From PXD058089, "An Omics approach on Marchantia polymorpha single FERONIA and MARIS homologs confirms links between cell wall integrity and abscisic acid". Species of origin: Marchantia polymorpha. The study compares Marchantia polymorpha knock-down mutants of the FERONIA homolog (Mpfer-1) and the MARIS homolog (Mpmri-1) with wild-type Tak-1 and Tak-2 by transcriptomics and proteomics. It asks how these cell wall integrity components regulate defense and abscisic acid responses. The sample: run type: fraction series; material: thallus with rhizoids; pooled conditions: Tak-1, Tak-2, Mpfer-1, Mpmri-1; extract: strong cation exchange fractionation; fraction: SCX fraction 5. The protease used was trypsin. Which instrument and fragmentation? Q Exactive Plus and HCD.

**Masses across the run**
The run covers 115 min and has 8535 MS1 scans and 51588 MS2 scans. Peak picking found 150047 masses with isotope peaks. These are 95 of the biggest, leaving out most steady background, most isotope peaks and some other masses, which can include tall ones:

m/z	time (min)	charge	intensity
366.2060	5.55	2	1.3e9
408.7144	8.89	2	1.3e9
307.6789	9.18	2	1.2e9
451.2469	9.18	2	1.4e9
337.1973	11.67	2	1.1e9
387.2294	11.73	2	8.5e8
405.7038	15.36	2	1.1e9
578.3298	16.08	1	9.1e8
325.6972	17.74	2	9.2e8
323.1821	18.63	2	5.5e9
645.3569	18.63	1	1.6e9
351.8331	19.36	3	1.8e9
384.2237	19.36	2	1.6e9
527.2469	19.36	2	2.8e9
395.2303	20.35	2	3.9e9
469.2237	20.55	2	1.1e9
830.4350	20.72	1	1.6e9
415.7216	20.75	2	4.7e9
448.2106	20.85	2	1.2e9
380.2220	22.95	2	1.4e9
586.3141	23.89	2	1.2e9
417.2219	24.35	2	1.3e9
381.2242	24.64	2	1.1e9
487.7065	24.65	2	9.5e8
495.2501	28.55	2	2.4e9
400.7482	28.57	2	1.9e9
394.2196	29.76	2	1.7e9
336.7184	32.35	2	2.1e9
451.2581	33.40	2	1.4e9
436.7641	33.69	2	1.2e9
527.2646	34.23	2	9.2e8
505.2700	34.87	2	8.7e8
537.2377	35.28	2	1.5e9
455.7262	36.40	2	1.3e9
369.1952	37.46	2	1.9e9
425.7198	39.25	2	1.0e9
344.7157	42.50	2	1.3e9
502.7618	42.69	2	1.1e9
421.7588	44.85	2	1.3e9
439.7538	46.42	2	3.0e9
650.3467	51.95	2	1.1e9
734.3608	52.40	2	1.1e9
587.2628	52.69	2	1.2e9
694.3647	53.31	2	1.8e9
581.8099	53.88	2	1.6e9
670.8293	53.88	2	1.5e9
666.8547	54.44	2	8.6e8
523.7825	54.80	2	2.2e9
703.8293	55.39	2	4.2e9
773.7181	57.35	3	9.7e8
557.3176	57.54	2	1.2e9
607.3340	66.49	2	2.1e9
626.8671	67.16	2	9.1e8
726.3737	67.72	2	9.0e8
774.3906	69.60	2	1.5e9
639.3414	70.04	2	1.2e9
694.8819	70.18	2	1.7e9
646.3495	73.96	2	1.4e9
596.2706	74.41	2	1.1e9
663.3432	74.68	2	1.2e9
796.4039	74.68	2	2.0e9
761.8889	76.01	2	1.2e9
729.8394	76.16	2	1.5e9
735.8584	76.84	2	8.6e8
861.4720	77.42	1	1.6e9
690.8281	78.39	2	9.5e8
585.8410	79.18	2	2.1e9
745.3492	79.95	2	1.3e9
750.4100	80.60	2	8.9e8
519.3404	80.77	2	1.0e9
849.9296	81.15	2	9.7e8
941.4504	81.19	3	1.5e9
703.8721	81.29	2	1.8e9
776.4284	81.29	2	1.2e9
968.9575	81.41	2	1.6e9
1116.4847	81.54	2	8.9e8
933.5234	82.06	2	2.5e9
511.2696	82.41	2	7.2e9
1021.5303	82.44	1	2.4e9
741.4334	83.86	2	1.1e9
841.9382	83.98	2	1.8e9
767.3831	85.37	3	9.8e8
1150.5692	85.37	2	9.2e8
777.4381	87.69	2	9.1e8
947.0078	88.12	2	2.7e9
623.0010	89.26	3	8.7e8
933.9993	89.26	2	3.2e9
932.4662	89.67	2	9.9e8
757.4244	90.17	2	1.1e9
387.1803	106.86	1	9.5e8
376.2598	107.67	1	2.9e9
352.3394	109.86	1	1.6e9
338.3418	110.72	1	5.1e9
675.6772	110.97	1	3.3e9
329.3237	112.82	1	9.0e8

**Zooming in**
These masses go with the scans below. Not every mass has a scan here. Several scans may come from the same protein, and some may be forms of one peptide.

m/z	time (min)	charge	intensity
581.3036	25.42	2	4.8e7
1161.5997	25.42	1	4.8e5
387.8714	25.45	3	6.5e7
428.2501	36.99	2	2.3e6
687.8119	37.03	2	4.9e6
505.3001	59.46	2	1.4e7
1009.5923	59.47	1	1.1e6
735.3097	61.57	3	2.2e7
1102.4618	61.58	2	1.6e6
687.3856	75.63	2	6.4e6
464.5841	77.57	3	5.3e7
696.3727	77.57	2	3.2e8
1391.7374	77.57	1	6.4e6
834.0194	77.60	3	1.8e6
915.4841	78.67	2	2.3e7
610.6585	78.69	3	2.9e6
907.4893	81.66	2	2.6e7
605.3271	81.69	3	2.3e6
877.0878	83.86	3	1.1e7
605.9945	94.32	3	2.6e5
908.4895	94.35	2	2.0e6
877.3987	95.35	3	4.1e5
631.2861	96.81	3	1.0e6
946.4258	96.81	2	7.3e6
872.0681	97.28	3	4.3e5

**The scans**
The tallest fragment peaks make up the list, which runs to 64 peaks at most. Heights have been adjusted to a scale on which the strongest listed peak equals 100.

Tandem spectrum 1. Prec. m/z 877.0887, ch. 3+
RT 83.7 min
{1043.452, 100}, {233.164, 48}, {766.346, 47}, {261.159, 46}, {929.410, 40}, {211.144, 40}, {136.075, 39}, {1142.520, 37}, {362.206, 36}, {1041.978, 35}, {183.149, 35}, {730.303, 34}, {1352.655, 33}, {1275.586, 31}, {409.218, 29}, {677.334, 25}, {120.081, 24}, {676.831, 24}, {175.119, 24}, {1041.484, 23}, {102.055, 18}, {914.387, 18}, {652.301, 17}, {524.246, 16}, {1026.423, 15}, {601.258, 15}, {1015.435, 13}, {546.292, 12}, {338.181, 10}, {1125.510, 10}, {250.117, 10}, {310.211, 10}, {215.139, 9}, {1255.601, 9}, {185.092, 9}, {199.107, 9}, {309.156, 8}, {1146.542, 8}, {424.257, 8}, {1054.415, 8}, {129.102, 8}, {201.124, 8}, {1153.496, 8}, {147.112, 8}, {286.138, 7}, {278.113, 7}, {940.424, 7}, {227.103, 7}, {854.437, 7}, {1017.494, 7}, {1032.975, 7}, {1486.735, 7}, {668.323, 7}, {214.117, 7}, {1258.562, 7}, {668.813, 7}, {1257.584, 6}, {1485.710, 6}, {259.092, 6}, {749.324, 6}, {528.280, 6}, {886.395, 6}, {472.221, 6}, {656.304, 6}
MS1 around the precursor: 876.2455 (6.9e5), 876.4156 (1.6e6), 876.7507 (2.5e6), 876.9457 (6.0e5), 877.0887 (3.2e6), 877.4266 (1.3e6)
Peaks accounted for: 175.119 y1 +R, 338.181 y2 +Y, 409.218 y3 +A, 524.246 y4 +D, 652.301 y5 +Q, 766.346 y6 +N, 929.410 y7 +Y, 1043.452 y8 +N, 1142.520 y9 +V, 1255.601 y10 +L, 1352.655 y11 +P, 676.831 y11^2+, 1041.484 y17^2+, 261.159 b2 +FI, 362.206 b3 +T, 546.292 b5 +PS, 854.437 b8 +PPN, 1017.494 b9 +Y, 1146.542 b10 +E, 1275.586 b11 +E, 1485.710 b13 +PL, 749.324 y6-17, 1026.423 y8-17, 668.323 y11-17^2+, 1032.975 y17-17^2+, 528.280 b5-18, 1257.584 b11-18, 1258.562 b11-17, 233.164 a2, 183.149 int. PL-28, 185.092 int. PS, 199.107 int. TP, 211.144 int. PL, 214.117 int. VN, 215.139 int. IT, 227.103 int. EP, 250.117 int. NY-28, 259.092 int. EE, 278.113 int. NY, 286.138 int. TPS, 309.156 int. PPN, 310.211 int. PLV, 424.257 int. PLVN, 472.221 int. PPNY, 601.258 int. PPNYE, 656.304 int. PSPPNY, 730.303 int. PPNYEE, 102.055 imm E, 120.081 imm F, 136.075 imm Y, 677.334 y11^2+ 13C, 1041.978 y17^2+ 13C
Peptide: FITPSPPNYEEPLVNYNQDAYR with an M+2 precursor (0.99)

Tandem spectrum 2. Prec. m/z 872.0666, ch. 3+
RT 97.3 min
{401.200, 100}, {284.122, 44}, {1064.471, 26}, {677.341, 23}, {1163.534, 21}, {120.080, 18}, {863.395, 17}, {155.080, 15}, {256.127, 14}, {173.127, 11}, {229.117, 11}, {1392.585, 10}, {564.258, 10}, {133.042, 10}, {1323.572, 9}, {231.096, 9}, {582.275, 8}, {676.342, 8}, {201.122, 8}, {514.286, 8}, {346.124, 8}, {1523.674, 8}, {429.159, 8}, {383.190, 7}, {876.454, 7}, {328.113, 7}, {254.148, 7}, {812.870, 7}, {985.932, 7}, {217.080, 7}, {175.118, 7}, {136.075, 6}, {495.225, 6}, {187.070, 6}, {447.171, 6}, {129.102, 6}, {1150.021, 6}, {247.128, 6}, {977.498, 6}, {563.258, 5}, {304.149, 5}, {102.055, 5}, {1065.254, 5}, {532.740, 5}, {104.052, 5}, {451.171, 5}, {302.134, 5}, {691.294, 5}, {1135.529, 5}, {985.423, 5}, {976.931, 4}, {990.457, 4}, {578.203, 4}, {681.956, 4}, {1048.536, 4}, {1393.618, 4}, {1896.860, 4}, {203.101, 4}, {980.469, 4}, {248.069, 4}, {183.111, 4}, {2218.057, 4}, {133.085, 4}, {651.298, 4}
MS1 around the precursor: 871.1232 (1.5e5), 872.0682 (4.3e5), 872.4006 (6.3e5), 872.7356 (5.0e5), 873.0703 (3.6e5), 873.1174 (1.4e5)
Peaks accounted for: 247.128 y2 +EV, 304.149 y3 +G, 401.200 y4 +P, 514.286 y5 +L, 990.457 y9, 451.171 b4, 564.258 b5 +L, 677.341 b6 +I, 863.395 b8 +GE, 1064.471 b11 +SGG, 532.740 b11^2+, 1163.534 b12 +V, 582.275 b12^2+, 1323.572 b13 +C[Carbamidomethyl], 1523.674 b15 +SI, 812.870 b16^2+ +T, 985.423 b19^2+ +EDT, 229.117 y2-18, 383.190 y4-18, 495.225 b10-18^2+, 1392.585 b14-18, 155.080 int. PG, 173.127 int. SI-28, 183.111 int. SI-18, 187.070 int. GE, 201.122 int. SI, 203.101 int. TE-28, 217.080 int. ES, 231.096 int. TE, 248.069 int. C[Carbamidomethyl]S, 284.122 int. PGE, 328.113 int. TED-18, 346.124 int. TED, 447.171 int. TEDT, 102.055 imm E, 104.052 imm M, 133.042 imm C(cam), 985.932 b19^2+ 13C
Peptide: C[Pyro-carbamidomethyl]VAHLIGESGGVC[Carbamidomethyl]SITEDTMLPGEV (0.70)

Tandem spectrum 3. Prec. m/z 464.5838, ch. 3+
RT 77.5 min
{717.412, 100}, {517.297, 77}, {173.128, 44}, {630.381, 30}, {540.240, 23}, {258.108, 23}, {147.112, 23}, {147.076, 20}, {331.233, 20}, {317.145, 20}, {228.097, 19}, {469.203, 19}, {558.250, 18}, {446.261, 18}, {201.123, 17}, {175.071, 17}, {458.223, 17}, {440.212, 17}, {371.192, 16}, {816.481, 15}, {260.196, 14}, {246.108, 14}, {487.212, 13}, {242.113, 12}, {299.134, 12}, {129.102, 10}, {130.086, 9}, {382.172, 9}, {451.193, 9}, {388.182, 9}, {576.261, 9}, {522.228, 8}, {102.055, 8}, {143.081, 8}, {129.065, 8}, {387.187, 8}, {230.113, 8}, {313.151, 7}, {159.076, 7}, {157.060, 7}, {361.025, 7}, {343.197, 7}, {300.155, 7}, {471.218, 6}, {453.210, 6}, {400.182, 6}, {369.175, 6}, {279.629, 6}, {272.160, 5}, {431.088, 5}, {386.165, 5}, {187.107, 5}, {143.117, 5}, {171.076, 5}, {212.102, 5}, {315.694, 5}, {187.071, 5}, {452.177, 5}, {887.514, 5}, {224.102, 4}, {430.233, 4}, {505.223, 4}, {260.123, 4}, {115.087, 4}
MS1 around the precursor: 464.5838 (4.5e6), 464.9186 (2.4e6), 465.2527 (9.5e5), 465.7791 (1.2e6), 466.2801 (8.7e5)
Peaks accounted for: 147.112 y1 +K, 260.196 y2 +I, 331.233 y3 +A, 446.261 y4 +D, 517.297 y5 +A, 630.381 y6 +I, 315.694 y6^2+, 717.412 y7 +S, 816.481 y8 +V, 887.514 y9 +A, 175.071 b2 +SS, 246.108 b3 +A, 317.145 b4 +A, 505.223 b6 +ST, 576.261 b7 +A, 129.102 y1-18, 130.086 y1-17, 157.060 b2-18, 228.097 b3-18, 299.134 b4-18, 386.165 b5-18, 487.212 b6-18, 558.250 b7-18, 147.076 a2, 115.087 int. AA-28, 143.081 int. AA, 159.076 int. SA, 173.128 int. SI-28, 187.071 int. AD, 187.107 int. VS, 201.123 int. SI, 212.102 int. SAA-18, 230.113 int. SAA, 242.113 int. AST-18, 258.108 int. ADA, 260.123 int. AST, 272.160 int. TAV, 300.155 int. IAD, 371.192 int. IADA, 387.187 int. SIAD
Peptide: SSAASTAVSIADAIK (0.99)

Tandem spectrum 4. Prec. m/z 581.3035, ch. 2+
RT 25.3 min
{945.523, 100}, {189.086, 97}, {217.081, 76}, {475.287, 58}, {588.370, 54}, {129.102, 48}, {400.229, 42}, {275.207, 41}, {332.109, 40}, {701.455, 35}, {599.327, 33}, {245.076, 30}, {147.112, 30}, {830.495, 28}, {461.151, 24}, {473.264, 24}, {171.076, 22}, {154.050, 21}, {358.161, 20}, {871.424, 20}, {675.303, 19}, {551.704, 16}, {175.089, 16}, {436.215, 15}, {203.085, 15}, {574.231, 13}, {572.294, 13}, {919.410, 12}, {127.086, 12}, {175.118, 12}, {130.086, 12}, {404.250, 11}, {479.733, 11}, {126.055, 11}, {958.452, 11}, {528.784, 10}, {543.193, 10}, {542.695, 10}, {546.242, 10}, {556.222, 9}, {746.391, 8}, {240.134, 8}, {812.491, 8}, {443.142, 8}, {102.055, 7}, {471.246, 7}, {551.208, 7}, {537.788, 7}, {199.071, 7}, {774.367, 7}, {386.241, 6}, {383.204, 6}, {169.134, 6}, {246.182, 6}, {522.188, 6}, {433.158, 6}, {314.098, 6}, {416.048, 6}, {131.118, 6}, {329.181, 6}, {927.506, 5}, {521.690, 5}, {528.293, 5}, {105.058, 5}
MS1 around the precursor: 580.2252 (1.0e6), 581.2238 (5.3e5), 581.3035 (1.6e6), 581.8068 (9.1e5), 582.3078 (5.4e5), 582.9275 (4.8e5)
Peaks accounted for: 147.112 y1 +K, 275.207 y2 +K, 404.250 y3 +E, 475.287 y4 +A, 588.370 y5 +I, 701.455 y6 +L, 830.495 y7 +E, 945.523 y8 +D, 473.264 y8^2+, 537.788 y9^2+ +E, 217.081 b2 +SE, 332.109 b3 +D, 461.151 b4 +E, 574.231 b5 +L, 129.102 y1-18, 130.086 y1-17, 386.241 y3-18, 812.491 y7-18, 927.506 y8-18, 528.784 y9-18^2+, 199.071 b2-18, 314.098 b3-18, 443.142 b4-18, 556.222 b5-18, 189.086 a2, 433.158 a4, 546.242 a5, 572.294 precursor-18^2+, 245.076 int. ED, 329.181 int. AEK, 358.161 int. DEL, 471.246 int. DELI, 102.055 imm E
Peptide: SEDELIAEKK (0.99)

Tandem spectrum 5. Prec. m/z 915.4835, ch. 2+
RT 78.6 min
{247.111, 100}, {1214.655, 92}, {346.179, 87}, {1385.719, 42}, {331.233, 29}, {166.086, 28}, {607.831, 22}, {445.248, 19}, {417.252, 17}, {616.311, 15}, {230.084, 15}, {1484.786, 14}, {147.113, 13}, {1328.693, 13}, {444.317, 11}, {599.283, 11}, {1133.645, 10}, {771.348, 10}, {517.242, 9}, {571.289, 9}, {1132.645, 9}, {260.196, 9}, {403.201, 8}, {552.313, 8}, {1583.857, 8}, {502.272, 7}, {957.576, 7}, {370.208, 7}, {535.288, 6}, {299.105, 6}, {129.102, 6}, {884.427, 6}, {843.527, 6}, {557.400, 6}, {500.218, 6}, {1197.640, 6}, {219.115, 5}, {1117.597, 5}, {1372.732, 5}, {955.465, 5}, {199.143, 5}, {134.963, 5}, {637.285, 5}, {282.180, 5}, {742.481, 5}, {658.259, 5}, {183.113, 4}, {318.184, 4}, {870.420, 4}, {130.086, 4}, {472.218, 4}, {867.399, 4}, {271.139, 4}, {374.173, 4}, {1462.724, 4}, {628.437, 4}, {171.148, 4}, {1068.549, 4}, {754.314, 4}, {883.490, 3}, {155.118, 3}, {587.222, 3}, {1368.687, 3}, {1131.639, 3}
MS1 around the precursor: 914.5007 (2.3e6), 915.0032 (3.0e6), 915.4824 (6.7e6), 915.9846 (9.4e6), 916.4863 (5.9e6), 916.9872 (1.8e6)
Peaks accounted for: 147.113 y1 +K, 260.196 y2 +L, 331.233 y3 +A, 444.317 y4 +I, 557.400 y5 +L, 628.437 y6 +A, 742.481 y7 +N, 843.527 y8 +T, 957.576 y9 +N, 1117.597 y10 +C[Carbamidomethyl], 1214.655 y11 +P, 607.831 y11^2+, 1328.693 y12 +N, 1385.719 y13 +G, 1484.786 y14 +V, 1583.857 y15 +V, 247.111 b2 +VM[Oxidation], 346.179 b3 +V, 445.248 b4 +V, 502.272 b5 +G, 616.311 b6 +N, 129.102 y1-18, 130.086 y1-17, 1368.687 y13-17, 183.113 b2-64, 282.180 b3-64, 552.313 b6-64, 599.283 b6-17, 219.115 a2, 318.184 a3, 417.252 a4, 883.490 precursor-64^2+, 171.148 int. VV-28, 199.143 int. VV, 271.139 int. VGN, 370.208 int. VVGN, 403.201 int. M[Oxidation]VVG, 587.222 int. PC[Carbamidomethyl]NTN, 658.259 int. PC[Carbamidomethyl]NTNA
Peptide: VM[Oxidation]VVGNPC[Carbamidomethyl]NTNALIALK (0.99)

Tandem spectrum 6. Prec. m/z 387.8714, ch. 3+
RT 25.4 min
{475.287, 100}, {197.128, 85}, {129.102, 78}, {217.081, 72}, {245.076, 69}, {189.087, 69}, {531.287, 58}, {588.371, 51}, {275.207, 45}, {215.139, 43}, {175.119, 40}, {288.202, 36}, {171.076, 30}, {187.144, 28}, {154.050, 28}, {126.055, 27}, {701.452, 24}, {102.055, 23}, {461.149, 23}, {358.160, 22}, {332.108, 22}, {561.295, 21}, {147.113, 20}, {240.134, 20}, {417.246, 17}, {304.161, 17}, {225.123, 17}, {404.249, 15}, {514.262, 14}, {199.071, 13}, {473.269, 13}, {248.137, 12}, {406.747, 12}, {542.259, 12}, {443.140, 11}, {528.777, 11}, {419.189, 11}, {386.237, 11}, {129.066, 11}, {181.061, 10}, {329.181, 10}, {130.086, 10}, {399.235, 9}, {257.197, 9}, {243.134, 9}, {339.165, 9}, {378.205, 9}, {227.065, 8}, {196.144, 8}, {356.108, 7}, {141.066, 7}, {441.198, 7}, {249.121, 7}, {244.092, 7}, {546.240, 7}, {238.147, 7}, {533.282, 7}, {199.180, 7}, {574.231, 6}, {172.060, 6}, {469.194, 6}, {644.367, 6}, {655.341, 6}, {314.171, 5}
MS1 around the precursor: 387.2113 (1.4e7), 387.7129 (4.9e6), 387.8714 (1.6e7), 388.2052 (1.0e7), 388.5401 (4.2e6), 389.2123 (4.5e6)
Same neutral mass as scan 4, in a different charge state and at about the same time. Recurring here: scan 4's b5, y1, y2, y3, y4, y5, y6 and y8^2+.
Peaks accounted for: 147.113 y1 +K, 275.207 y2 +K, 404.249 y3 +E, 475.287 y4 +A, 238.147 y4^2+, 588.371 y5 +I, 701.452 y6 +L, 473.269 y8^2+ +DE, 217.081 b2 +SE, 332.108 b3 +D, 461.149 b4 +E, 574.231 b5 +L, 129.102 y1-18, 130.086 y1-17, 257.197 y2-18, 386.237 y3-18, 406.747 y7-18^2+, 528.777 y9-18^2+, 199.071 b2-18, 443.140 b4-18, 189.087 a2, 546.240 a5, 314.171 int. IAE, 329.181 int. AEK, 358.160 int. DEL, 102.055 imm E
Peptide: SEDELIAEKK (0.99)

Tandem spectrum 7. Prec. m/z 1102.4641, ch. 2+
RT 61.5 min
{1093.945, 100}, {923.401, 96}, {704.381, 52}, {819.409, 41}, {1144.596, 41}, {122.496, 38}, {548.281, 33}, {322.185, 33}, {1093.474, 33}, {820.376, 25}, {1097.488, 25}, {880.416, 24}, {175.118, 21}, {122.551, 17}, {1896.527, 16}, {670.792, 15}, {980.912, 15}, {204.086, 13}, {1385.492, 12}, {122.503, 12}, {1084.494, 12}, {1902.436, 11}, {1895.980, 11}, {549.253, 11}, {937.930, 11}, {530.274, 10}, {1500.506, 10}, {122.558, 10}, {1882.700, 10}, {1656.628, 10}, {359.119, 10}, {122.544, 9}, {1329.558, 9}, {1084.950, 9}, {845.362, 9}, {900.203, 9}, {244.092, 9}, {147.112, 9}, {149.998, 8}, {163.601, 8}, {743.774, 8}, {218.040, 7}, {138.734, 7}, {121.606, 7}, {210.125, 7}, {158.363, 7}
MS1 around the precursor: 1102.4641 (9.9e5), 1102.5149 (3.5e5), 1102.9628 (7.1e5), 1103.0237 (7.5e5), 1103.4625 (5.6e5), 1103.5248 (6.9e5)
Peaks accounted for: 175.118 y1 +R, 322.185 y2 +F, 548.281 y4 +PE, 704.381 y5 +R, 819.409 y6 +D, 1097.488 y8 +YD, 670.792 y10^2+ +QD, 845.362 y13^2+ +GYE, 923.401 y15^2+ +VG, 980.912 y16^2+ +D, 244.092 b2 +NE, 359.119 b3 +D, 1385.492 b12, 1656.628 b14 +DR, 1882.700 b16 +PE, 530.274 y4-18, 1093.945 precursor-17^2+
Peptide: NEDVGGYEQDYDDRPEFR (0.99)

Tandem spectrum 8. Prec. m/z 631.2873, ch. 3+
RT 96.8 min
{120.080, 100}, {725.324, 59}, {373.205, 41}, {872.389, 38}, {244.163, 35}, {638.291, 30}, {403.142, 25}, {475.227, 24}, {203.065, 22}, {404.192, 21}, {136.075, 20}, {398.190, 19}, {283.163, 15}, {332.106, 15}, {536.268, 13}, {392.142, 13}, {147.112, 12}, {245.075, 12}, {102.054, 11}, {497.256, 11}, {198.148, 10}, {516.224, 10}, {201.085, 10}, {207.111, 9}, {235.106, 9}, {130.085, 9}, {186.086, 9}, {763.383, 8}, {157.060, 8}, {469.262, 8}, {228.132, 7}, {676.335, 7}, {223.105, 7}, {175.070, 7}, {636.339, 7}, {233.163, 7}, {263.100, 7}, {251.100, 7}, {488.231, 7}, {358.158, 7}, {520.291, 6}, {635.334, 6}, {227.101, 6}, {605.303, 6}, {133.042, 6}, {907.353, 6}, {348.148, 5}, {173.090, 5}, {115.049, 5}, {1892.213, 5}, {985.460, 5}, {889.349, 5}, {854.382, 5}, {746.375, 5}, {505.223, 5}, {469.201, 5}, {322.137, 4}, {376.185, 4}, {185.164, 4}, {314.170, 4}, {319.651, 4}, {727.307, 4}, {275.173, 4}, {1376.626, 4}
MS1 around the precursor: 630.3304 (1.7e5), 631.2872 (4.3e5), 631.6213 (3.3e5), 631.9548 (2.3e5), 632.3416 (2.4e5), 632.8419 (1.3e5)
Peaks accounted for: 147.112 y1 +K, 244.163 y2 +P, 404.192 y3 +C[Carbamidomethyl], 475.227 y4 +A, 638.291 y5 +Y, 319.651 y5^2+, 725.324 y6 +S, 872.389 y7 +F, 203.065 b2 +SD, 332.106 b3 +E, 403.142 b4 +A, 516.224 b5 +I, 907.353 b8 +FDE, 130.085 y1-17, 854.382 y7-18, 889.349 b8-18, 175.070 a2, 488.231 a5, 173.090 int. EA-28, 201.085 int. EA, 207.111 int. FS-28, 223.105 int. SY-28, 235.106 int. FS, 245.075 int. DE, 251.100 int. SY, 263.100 int. FD, 314.170 int. EAI, 322.137 int. SYA, 358.158 int. DEL, 376.185 int. IFD, 392.142 int. FDE, 469.201 int. FSYA, 505.223 int. IFDE, 102.054 imm E, 120.080 imm F, 133.042 imm C(cam), 136.075 imm Y
Peptide: SDEAIFDELFSYAC[Carbamidomethyl]PK (0.99)

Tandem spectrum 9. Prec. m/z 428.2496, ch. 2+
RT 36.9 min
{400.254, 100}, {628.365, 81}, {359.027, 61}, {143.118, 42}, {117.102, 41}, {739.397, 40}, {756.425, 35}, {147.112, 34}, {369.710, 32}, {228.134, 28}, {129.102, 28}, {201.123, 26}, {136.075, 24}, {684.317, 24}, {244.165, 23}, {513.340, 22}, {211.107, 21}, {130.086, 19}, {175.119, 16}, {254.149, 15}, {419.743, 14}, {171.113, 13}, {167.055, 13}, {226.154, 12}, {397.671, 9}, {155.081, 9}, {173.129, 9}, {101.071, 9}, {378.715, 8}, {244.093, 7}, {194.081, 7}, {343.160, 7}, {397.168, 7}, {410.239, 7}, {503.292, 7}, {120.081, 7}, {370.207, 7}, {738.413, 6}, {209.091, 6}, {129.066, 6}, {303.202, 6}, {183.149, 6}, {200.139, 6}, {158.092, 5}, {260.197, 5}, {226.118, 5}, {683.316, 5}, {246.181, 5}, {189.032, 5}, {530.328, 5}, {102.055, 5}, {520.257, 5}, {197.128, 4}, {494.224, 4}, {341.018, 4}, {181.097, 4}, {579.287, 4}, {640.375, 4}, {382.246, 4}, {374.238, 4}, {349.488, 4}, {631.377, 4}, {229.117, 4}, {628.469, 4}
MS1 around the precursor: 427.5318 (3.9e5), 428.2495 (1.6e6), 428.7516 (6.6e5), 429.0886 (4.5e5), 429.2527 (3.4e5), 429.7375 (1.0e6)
Peaks accounted for: 147.112 y1 +K, 246.181 y2 +V, 303.202 y3 +G, 400.254 y4 +P, 513.340 y5 +L, 628.365 y6 +D, 756.425 y7 +Q, 378.715 y7^2+, 228.134 b2 +VQ, 343.160 b3 +D, 129.102 y1-18, 130.086 y1-17, 382.246 y4-18, 738.413 y7-18, 739.397 y7-17, 369.710 y7-18^2+, 211.107 b2-17, 200.139 a2, 155.081 int. PG, 201.123 int. DL-28, 229.117 int. DL, 244.093 int. QD, 254.149 int. PGV, 101.071 imm Q
Peptide: VQDLPGVK (0.99)

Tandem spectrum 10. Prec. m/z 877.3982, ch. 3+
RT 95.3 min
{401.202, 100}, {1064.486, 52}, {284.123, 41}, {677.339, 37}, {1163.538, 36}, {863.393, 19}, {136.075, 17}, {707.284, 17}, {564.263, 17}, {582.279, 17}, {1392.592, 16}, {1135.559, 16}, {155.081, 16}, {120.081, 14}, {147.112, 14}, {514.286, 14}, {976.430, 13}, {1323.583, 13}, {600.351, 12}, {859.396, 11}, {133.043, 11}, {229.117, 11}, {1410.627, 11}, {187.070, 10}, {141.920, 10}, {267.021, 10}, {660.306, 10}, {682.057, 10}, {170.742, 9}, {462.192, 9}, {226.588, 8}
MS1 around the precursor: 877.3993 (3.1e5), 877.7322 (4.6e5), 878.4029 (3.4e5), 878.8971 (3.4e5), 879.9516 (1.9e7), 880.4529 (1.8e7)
Peaks accounted for: 401.202 y4, 514.286 y5 +L, 564.263 b5, 677.339 b6 +I, 863.393 b8 +GE, 1064.486 b11 +SGG, 1163.538 b12 +V, 582.279 b12^2+, 1323.583 b13 +C[Carbamidomethyl], 1410.627 b14 +S, 229.117 y2-18, 859.396 y8-18, 1392.592 b14-18, 976.430 b19-18^2+, 1135.559 a12, 155.081 int. PG, 187.070 int. GE, 284.123 int. PGE, 133.043 imm C(cam)
Peptide: C[Pyro-carbamidomethyl]VAHLIGESGGVC[Carbamidomethyl]SITEDTM[Oxidation]LPGEV (0.35)

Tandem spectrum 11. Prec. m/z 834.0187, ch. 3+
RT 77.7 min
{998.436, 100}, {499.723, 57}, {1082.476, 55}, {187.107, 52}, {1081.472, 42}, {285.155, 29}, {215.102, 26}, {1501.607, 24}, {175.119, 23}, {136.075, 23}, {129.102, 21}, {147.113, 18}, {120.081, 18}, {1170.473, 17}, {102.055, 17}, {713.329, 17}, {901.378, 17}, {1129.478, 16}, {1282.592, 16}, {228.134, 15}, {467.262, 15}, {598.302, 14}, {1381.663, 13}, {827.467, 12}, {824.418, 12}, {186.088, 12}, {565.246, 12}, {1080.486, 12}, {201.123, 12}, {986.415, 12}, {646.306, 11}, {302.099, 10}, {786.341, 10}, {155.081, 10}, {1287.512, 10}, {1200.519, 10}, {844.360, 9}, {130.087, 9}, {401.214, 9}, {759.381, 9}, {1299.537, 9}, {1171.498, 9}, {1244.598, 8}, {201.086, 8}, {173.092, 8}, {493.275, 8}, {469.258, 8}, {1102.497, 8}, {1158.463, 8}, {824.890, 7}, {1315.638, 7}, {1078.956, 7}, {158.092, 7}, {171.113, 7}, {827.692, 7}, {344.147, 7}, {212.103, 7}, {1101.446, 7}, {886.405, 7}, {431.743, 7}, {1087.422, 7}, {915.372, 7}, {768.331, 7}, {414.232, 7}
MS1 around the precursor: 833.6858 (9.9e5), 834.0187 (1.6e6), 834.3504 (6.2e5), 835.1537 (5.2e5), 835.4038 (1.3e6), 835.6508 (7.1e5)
Peaks accounted for: 175.119 y1 +R, 469.258 y3 +FF, 598.302 y4 +E, 713.329 y5 +D, 844.360 y6 +M, 901.378 y7 +G, 998.436 y8 +P, 499.723 y8^2+, 1170.473 y10 +GD, 1299.537 y11 +E, 215.102 b2 +DV, 344.147 b3 +E, 886.405 b8, 1129.478 b10 +NE, 565.246 b10^2+, 1200.519 b11 +A, 1501.607 b14 +EGD, 158.092 y1-17, 187.107 a2, 827.692 precursor-18^3+, 155.081 int. PG, 173.092 int. EA-28, 201.086 int. EA, 302.099 int. EGD, 102.055 imm E, 120.081 imm F
Peptide: DVEAGREENEAEGDPGMDEFFR with an M+1 precursor (0.99)

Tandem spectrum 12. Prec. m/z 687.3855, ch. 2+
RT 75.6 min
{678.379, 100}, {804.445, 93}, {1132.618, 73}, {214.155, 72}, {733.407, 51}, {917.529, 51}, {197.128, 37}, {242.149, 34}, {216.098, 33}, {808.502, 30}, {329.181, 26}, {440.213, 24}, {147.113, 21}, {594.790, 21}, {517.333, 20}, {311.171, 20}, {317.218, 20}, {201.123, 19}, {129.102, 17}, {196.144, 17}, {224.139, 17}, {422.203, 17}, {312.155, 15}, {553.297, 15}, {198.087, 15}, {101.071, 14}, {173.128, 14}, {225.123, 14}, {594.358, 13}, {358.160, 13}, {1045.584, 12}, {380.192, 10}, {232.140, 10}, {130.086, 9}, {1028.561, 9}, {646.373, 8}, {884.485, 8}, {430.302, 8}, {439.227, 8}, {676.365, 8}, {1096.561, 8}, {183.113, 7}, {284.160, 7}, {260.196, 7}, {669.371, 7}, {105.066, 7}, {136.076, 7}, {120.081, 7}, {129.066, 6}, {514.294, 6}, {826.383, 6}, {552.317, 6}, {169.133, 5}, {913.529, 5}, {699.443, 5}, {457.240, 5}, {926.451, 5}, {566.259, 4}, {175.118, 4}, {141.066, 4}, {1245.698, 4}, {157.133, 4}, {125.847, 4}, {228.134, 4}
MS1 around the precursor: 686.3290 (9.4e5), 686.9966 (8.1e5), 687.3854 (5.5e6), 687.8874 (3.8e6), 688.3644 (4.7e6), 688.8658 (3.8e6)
Peaks accounted for: 147.113 y1 +K, 260.196 y2 +L, 317.218 y3 +G, 430.302 y4 +L, 517.333 y5 +S, 646.373 y6 +E, 733.407 y7 +S, 804.445 y8 +A, 917.529 y9 +L, 1045.584 y10 +Q, 1132.618 y11 +S, 1245.698 y12 +L, 242.149 b2 +QL, 329.181 b3 +S, 457.240 b4 +Q, 129.102 y1-18, 130.086 y1-17, 1028.561 y10-17, 514.294 y10-18^2+, 224.139 b2-18, 225.123 b2-17, 311.171 b3-18, 312.155 b3-17, 439.227 b4-18, 440.213 b4-17, 552.317 b5-18, 553.297 b5-17, 926.451 b9-18, 1096.561 b11-18, 101.071 a1, 214.155 a2, 678.379 precursor-18^2+, 173.128 int. LS-28, 183.113 int. LS-18, 198.087 int. SQ-18, 201.123 int. LS, 216.098 int. SQ
Peptide: QLSQLASESLGLK (0.99)

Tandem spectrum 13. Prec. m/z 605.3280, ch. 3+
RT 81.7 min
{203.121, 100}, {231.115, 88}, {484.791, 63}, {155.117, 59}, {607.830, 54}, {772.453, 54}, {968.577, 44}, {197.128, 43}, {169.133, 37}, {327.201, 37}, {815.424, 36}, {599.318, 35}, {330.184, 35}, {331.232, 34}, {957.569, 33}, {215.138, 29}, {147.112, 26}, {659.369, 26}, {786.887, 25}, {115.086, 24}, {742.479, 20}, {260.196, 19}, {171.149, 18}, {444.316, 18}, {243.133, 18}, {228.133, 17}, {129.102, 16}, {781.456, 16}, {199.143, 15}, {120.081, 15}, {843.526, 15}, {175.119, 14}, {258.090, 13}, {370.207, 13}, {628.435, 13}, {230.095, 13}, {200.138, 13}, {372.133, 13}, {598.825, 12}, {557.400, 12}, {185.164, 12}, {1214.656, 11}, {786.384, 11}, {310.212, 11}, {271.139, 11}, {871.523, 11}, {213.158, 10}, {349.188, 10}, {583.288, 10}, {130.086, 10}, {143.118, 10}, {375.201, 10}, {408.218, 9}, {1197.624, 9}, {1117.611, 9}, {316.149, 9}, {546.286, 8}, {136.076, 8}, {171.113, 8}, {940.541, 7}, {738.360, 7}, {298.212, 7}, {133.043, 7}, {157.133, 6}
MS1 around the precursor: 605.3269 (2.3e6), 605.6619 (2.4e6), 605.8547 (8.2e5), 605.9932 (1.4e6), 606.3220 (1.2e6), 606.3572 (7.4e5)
Relative to scan 5, this peptide measures about 15.99 Da lighter. Shared peaks include that scan's y4, y5, y6, y7, y8, y9, y11 and y11^2+. Shifted by that mass: scan 5's b2 to 231.115, b3 to 330.184.
Peaks accounted for: 147.112 y1 +K, 260.196 y2 +L, 331.232 y3 +A, 444.316 y4 +I, 557.400 y5 +L, 628.435 y6 +A, 742.479 y7 +N, 843.526 y8 +T, 957.569 y9 +N, 1214.656 y11 +PC[Carbamidomethyl], 607.830 y11^2+, 231.115 b2 +VM, 330.184 b3 +V, 129.102 y1-18, 130.086 y1-17, 940.541 y9-17, 1197.624 y11-17, 598.825 y11-18^2+, 583.288 b6-17, 203.121 a2, 599.318 precursor-18^3+, 171.149 int. VV-28, 199.143 int. VV, 230.095 int. PC[Carbamidomethyl]-28, 258.090 int. PC[Carbamidomethyl], 271.139 int. VGN, 298.212 int. ALI, 370.207 int. VVGN, 372.133 int. NPC[Carbamidomethyl], 133.043 imm C(cam)
Peptide: VMVVGNPC[Carbamidomethyl]NTNALIALK (0.99)

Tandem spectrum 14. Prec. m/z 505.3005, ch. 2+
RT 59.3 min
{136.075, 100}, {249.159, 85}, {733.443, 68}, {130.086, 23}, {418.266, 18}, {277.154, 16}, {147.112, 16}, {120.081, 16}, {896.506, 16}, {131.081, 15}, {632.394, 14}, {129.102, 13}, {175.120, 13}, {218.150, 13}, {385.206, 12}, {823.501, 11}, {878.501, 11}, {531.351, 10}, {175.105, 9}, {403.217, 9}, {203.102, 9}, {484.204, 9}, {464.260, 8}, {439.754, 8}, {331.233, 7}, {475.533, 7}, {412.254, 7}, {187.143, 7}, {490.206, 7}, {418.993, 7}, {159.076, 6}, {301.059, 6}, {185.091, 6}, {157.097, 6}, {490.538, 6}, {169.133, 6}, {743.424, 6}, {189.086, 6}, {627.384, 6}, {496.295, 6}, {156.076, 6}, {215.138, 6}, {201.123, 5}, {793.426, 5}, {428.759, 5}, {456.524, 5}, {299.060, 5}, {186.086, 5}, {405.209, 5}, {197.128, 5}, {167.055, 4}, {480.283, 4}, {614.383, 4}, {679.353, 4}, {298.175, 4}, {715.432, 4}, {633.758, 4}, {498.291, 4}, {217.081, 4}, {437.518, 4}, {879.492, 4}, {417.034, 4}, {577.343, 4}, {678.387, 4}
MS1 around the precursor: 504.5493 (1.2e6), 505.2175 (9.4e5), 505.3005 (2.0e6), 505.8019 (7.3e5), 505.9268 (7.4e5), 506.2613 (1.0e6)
Peaks accounted for: 147.112 y1 +K, 218.150 y2 +A, 331.233 y3 +I, 418.266 y4 +S, 531.351 y5 +I, 632.394 y6 +T, 733.443 y7 +T, 896.506 y8 +Y, 277.154 b2 +LY, 129.102 y1-18, 130.086 y1-17, 201.123 y2-17, 614.383 y6-18, 715.432 y7-18, 878.501 y8-18, 439.754 y8-18^2+, 249.159 a2, 496.295 precursor-18^2+, 185.091 int. TT-18, 187.143 int. TI-28, 197.128 int. TI-18, 203.102 int. TT, 215.138 int. TI, 403.217 int. TTIS, 136.075 imm Y
Peptide: LYTTISIAK (0.99)

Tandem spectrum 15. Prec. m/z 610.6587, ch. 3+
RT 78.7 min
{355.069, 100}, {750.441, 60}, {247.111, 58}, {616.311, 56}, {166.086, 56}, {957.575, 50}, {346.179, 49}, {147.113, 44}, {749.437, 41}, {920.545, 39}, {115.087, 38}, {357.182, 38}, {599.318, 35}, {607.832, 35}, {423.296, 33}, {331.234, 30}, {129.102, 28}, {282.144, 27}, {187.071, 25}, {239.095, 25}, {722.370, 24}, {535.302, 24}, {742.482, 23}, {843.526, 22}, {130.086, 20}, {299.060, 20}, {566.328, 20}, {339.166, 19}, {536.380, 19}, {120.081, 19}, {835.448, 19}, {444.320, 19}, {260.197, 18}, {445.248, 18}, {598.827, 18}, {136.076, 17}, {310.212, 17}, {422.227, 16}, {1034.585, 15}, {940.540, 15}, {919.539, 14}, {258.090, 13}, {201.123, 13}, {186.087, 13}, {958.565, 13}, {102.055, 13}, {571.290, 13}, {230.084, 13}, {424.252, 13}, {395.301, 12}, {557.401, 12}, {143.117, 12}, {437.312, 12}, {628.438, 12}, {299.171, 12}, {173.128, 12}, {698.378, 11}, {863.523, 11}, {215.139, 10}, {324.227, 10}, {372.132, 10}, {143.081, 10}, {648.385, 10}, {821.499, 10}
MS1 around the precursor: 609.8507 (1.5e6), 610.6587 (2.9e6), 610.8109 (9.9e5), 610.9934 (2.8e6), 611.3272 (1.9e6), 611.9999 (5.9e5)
The same neutral mass as scan 5, at another charge and at about the same time. Shared peaks include scan 5's y3, y4, y5, y6, y7, y8, y9 and y11^2+.
Peaks accounted for: 147.113 y1 +K, 260.197 y2 +L, 331.234 y3 +A, 444.320 y4 +I, 557.401 y5 +L, 628.438 y6 +A, 742.482 y7 +N, 843.526 y8 +T, 957.575 y9 +N, 607.832 y11^2+ +PC[Carbamidomethyl], 247.111 b2 +VM[Oxidation], 346.179 b3 +V, 445.248 b4 +V, 616.311 b6 +GN, 129.102 y1-18, 130.086 y1-17, 940.540 y9-17, 598.827 y11-18^2+, 599.318 y11-17^2+, 299.171 int. NAL, 372.132 int. NPC[Carbamidomethyl]
Peptide: VM[Oxidation]VVGNPC[Carbamidomethyl]NTNALIALK (0.99)

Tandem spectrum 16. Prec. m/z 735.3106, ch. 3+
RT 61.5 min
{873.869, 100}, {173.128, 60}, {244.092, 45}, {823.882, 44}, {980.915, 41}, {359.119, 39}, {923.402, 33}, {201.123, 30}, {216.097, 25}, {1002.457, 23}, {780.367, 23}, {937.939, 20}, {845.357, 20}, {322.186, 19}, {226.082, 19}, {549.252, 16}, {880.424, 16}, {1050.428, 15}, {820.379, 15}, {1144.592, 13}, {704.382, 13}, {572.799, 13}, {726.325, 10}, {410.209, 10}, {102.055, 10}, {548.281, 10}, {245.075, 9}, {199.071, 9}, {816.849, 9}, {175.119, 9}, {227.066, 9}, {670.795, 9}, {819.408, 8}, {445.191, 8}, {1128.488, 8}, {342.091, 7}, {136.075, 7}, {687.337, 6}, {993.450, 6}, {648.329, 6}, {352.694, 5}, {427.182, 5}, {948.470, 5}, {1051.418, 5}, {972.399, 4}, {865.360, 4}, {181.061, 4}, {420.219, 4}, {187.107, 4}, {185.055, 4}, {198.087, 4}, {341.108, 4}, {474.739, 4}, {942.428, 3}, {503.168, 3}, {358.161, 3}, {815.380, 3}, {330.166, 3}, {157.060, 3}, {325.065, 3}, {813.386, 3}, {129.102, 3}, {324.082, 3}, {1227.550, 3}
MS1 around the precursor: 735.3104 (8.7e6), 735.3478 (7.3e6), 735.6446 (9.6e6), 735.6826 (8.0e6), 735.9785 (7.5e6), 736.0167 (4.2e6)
Same neutral mass as scan 7, in a different charge state and at about the same time. Recurring here: that scan's y2, y4, y5, y6, y10^2+, y13^2+, y15^2+ and y16^2+.
Peaks accounted for: 175.119 y1 +R, 322.186 y2 +F, 548.281 y4 +PE, 704.382 y5 +R, 352.694 y5^2+, 819.408 y6 +D, 410.209 y6^2+, 549.252 y8^2+ +YD, 670.795 y10^2+ +QD, 816.849 y12^2+ +YE, 845.357 y13^2+ +G, 873.869 y14^2+ +G, 923.402 y15^2+ +V, 980.915 y16^2+ +D, 244.092 b2 +NE, 359.119 b3 +D, 865.360 y14-17^2+, 972.399 y16-17^2+, 226.082 b2-18, 227.066 b2-17, 341.108 b3-18, 342.091 b3-17, 216.097 a2, 245.075 int. ED, 102.055 imm E, 136.075 imm Y
Peptide: NEDVGGYEQDYDDRPEFR (0.99)

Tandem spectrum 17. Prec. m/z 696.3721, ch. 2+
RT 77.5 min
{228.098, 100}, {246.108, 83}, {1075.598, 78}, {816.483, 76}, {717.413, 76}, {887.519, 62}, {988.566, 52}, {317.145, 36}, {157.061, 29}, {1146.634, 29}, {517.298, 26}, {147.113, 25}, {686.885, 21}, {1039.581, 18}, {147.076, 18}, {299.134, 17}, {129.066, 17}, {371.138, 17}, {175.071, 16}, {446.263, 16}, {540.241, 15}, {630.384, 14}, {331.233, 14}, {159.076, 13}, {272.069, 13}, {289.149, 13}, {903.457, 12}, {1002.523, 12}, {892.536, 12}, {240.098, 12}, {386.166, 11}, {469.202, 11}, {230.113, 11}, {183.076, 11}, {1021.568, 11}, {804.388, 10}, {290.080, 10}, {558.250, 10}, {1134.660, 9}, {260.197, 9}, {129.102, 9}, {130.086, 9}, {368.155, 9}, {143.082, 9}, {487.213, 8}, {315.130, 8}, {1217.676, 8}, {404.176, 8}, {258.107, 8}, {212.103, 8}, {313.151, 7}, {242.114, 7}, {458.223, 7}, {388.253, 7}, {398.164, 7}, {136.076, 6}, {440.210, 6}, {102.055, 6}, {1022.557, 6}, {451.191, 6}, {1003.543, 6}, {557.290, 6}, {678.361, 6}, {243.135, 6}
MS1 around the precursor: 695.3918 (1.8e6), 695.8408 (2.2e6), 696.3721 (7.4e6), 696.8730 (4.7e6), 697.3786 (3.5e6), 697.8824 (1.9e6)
Same neutral mass as scan 3, in a different charge state and at about the same time. Recurring here: that scan's y2, y3, y4, y5, y6, y7, y8 and y9.
Peaks accounted for: 147.113 y1 +K, 260.197 y2 +I, 331.233 y3 +A, 446.263 y4 +D, 517.298 y5 +A, 630.384 y6 +I, 717.413 y7 +S, 816.483 y8 +V, 887.519 y9 +A, 988.566 y10 +T, 1075.598 y11 +S, 1146.634 y12 +A, 1217.676 y13 +A, 175.071 b2 +SS, 246.108 b3 +A, 317.145 b4 +A, 404.176 b5 +S, 129.102 y1-18, 130.086 y1-17, 157.061 b2-18, 228.098 b3-18, 299.134 b4-18, 386.166 b5-18, 487.213 b6-18, 558.250 b7-18, 147.076 a2, 289.149 a4, 143.082 int. AA, 159.076 int. SA, 212.103 int. SAA-18, 230.113 int. SAA, 258.107 int. ADA
Peptide: SSAASTAVSIADAIK (0.99)

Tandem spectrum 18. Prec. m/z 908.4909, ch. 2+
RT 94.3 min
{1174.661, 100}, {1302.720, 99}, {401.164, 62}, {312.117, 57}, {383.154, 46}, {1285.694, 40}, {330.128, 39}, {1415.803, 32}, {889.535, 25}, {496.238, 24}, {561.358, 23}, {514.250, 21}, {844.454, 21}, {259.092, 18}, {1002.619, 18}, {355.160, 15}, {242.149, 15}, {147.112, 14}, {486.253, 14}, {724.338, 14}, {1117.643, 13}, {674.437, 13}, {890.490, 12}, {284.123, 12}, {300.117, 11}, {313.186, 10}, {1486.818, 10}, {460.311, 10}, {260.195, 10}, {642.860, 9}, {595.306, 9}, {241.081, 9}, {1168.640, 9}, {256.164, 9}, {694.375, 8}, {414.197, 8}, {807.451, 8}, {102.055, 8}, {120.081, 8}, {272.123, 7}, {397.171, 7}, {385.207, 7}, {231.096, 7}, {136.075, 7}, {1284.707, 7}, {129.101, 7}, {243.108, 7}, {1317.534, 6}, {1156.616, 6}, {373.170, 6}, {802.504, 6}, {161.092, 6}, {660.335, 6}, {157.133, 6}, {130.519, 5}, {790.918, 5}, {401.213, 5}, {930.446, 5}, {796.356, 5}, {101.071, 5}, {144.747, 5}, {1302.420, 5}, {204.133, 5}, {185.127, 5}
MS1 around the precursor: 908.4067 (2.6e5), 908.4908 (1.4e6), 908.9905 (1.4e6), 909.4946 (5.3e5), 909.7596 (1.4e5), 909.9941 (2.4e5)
Peaks accounted for: 147.112 y1 +K, 260.195 y2 +L, 460.311 y4 +SL, 561.358 y5 +T, 674.437 y6 +I, 802.504 y7 +Q, 889.535 y8 +S, 1002.619 y9 +L, 1117.643 y10 +D, 1174.661 y11 +G, 1302.720 y12 +Q, 1415.803 y13 +I, 259.092 b2 +EE, 330.128 b3 +A, 401.164 b4 +A, 514.250 b5 +I, 129.101 y1-18, 1284.707 y12-18, 1285.694 y12-17, 642.860 y12-18^2+, 241.081 b2-18, 312.117 b3-18, 383.154 b4-18, 496.238 b5-18, 102.055 a1, 231.096 a2, 373.170 a4, 486.253 a5, 157.133 int. AI-28, 185.127 int. AI, 242.149 int. IQ, 256.164 int. AAI, 272.123 int. EAA, 313.186 int. AIQ, 385.207 int. EAAI, 414.197 int. IQGD, 101.071 imm Q
Peptide: EEAAIQGDLSQITSLLK (0.99)

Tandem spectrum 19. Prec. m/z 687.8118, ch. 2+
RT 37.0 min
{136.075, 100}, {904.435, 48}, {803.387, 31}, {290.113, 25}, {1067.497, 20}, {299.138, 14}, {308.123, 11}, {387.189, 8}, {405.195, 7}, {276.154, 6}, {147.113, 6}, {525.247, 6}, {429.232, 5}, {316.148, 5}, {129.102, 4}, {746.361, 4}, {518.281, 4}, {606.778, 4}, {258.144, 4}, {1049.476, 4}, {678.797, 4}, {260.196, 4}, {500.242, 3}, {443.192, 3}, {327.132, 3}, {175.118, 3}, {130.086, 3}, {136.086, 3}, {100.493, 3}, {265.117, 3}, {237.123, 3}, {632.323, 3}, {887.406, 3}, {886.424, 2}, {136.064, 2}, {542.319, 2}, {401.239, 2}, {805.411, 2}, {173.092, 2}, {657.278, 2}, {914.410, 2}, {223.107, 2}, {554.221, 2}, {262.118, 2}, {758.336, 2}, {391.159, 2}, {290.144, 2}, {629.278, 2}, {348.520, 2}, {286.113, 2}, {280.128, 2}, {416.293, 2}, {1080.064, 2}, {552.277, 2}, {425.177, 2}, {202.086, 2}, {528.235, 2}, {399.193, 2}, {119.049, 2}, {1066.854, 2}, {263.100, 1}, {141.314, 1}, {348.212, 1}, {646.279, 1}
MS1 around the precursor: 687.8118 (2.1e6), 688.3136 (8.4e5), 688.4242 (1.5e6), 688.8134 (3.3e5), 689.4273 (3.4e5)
Peaks accounted for: 147.113 y1 +K, 276.154 y2 +E, 405.195 y3 +E, 518.281 y4 +I, 632.323 y5 +N, 746.361 y6 +N, 803.387 y7 +G, 904.435 y8 +T, 1067.497 y9 +Y, 308.123 b3 +GSY, 129.102 y1-18, 130.086 y1-17, 258.144 y2-18, 387.189 y3-18, 886.424 y8-18, 887.406 y8-17, 525.247 y9-18^2+, 606.778 y10-18^2+, 290.113 b3-18, 554.221 b5-18, 280.128 a3, 237.123 int. YT-28, 265.117 int. YT, 286.113 int. GNN, 299.138 int. YY-28, 327.132 int. YY, 136.075 imm Y
Peptide: GSYYTGNNIEEK (0.99)

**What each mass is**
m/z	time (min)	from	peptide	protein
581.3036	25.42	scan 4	SEDELIAEKK	malate dehydrogenase (NADP(+)) (A0A2R6X7Q8)
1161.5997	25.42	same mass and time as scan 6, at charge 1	SEDELIAEKK	malate dehydrogenase (NADP(+)) (A0A2R6X7Q8)
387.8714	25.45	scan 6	SEDELIAEKK	malate dehydrogenase (NADP(+)) (A0A2R6X7Q8)
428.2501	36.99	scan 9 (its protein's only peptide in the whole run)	VQDLPGVK	RPS12 (rests on one peptide)
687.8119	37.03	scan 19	GSYYTGNNIEEK	Fe2OG dioxygenase domain-containing protein (A0A176WLI5)
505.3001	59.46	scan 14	LYTTISIAK	Eukaryotic translation initiation factor 3 subunit L (A0A176WAH9)
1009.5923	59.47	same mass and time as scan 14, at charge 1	LYTTISIAK	Eukaryotic translation initiation factor 3 subunit L (A0A176WAH9)
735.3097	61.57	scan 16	NEDVGGYEQDYDDRPEFR	Eukaryotic translation initiation factor 3 subunit L (A0A176WAH9)
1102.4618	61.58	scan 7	NEDVGGYEQDYDDRPEFR	Eukaryotic translation initiation factor 3 subunit L (A0A176WAH9)
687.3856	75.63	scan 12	QLSQLASESLGLK	Fe2OG dioxygenase domain-containing protein (A0A176WLI5)
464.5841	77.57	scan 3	SSAASTAVSIADAIK	malate dehydrogenase (NADP(+)) (A0A2R6X7Q8)
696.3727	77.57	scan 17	SSAASTAVSIADAIK	malate dehydrogenase (NADP(+)) (A0A2R6X7Q8)
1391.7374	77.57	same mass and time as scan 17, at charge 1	SSAASTAVSIADAIK	malate dehydrogenase (NADP(+)) (A0A2R6X7Q8)
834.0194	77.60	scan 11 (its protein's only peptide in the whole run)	DVEAGREENEAEGDPGMDEFFR with an M+1 precursor	t-SNARE coiled-coil homology domain-containing protein (A0A176VLB9) (rests on one peptide)
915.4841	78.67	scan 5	VM[Oxidation]VVGNPC[Carbamidomethyl]NTNALIALK	malate dehydrogenase (NADP(+)) (A0A2R6X7Q8)
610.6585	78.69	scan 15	VM[Oxidation]VVGNPC[Carbamidomethyl]NTNALIALK	malate dehydrogenase (NADP(+)) (A0A2R6X7Q8)
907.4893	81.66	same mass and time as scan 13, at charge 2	VMVVGNPC[Carbamidomethyl]NTNALIALK	malate dehydrogenase (NADP(+)) (A0A2R6X7Q8)
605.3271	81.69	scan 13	VMVVGNPC[Carbamidomethyl]NTNALIALK	malate dehydrogenase (NADP(+)) (A0A2R6X7Q8)
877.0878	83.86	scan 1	FITPSPPNYEEPLVNYNQDAYR with an M+2 precursor	Eukaryotic translation initiation factor 3 subunit L (A0A176WAH9)
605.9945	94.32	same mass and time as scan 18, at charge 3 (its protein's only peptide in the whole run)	EEAAIQGDLSQITSLLK	t-SNARE coiled-coil homology domain-containing protein (A0A176VLB9) (rests on one peptide)
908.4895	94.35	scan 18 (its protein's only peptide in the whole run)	EEAAIQGDLSQITSLLK	t-SNARE coiled-coil homology domain-containing protein (A0A176VLB9) (rests on one peptide)
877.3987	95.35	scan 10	C[Pyro-carbamidomethyl]VAHLIGESGGVC[Carbamidomethyl]SITEDTM[Oxidation]LPGEV (only a guess)	malate dehydrogenase (NADP(+)) (A0A2R6X7Q8), if the peptide is right
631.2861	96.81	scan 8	SDEAIFDELFSYAC[Carbamidomethyl]PK	Eukaryotic translation initiation factor 3 subunit L (A0A176WAH9)
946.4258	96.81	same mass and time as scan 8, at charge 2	SDEAIFDELFSYAC[Carbamidomethyl]PK	Eukaryotic translation initiation factor 3 subunit L (A0A176WAH9)
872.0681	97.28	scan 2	C[Pyro-carbamidomethyl]VAHLIGESGGVC[Carbamidomethyl]SITEDTMLPGEV (uncertain)	malate dehydrogenase (NADP(+)) (A0A2R6X7Q8), if the peptide is right

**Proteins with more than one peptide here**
- Scans 1, 7, 8, 14 and 16: 4 peptides of Eukaryotic translation initiation factor 3 subunit L (AXG93_246s1010, A0A176WAH9). These scans cover residues 55-72, 427-464 and 489-497 of its 579 residues.
- Scans 3, 4, 5, 6, 13, 15 and 17: 3 peptides of malate dehydrogenase (NADP(+)) (MARPO_0031s0108, A0A2R6X7Q8). These scans cover residues 457-473, 568-582 and 644-653 of its 678 residues. Scans 2 and 10 may belong here too.
- Scans 11 and 18: 2 peptides of t-SNARE coiled-coil homology domain-containing protein (AXG93_1160s1150, A0A176VLB9). These scans cover residues 152-190 of its 435 residues.
- Scans 12 and 19: 2 peptides of Fe2OG dioxygenase domain-containing protein (AXG93_1200s1050, A0A176WLI5). These scans cover residues 128-139 and 195-207 of its 375 residues.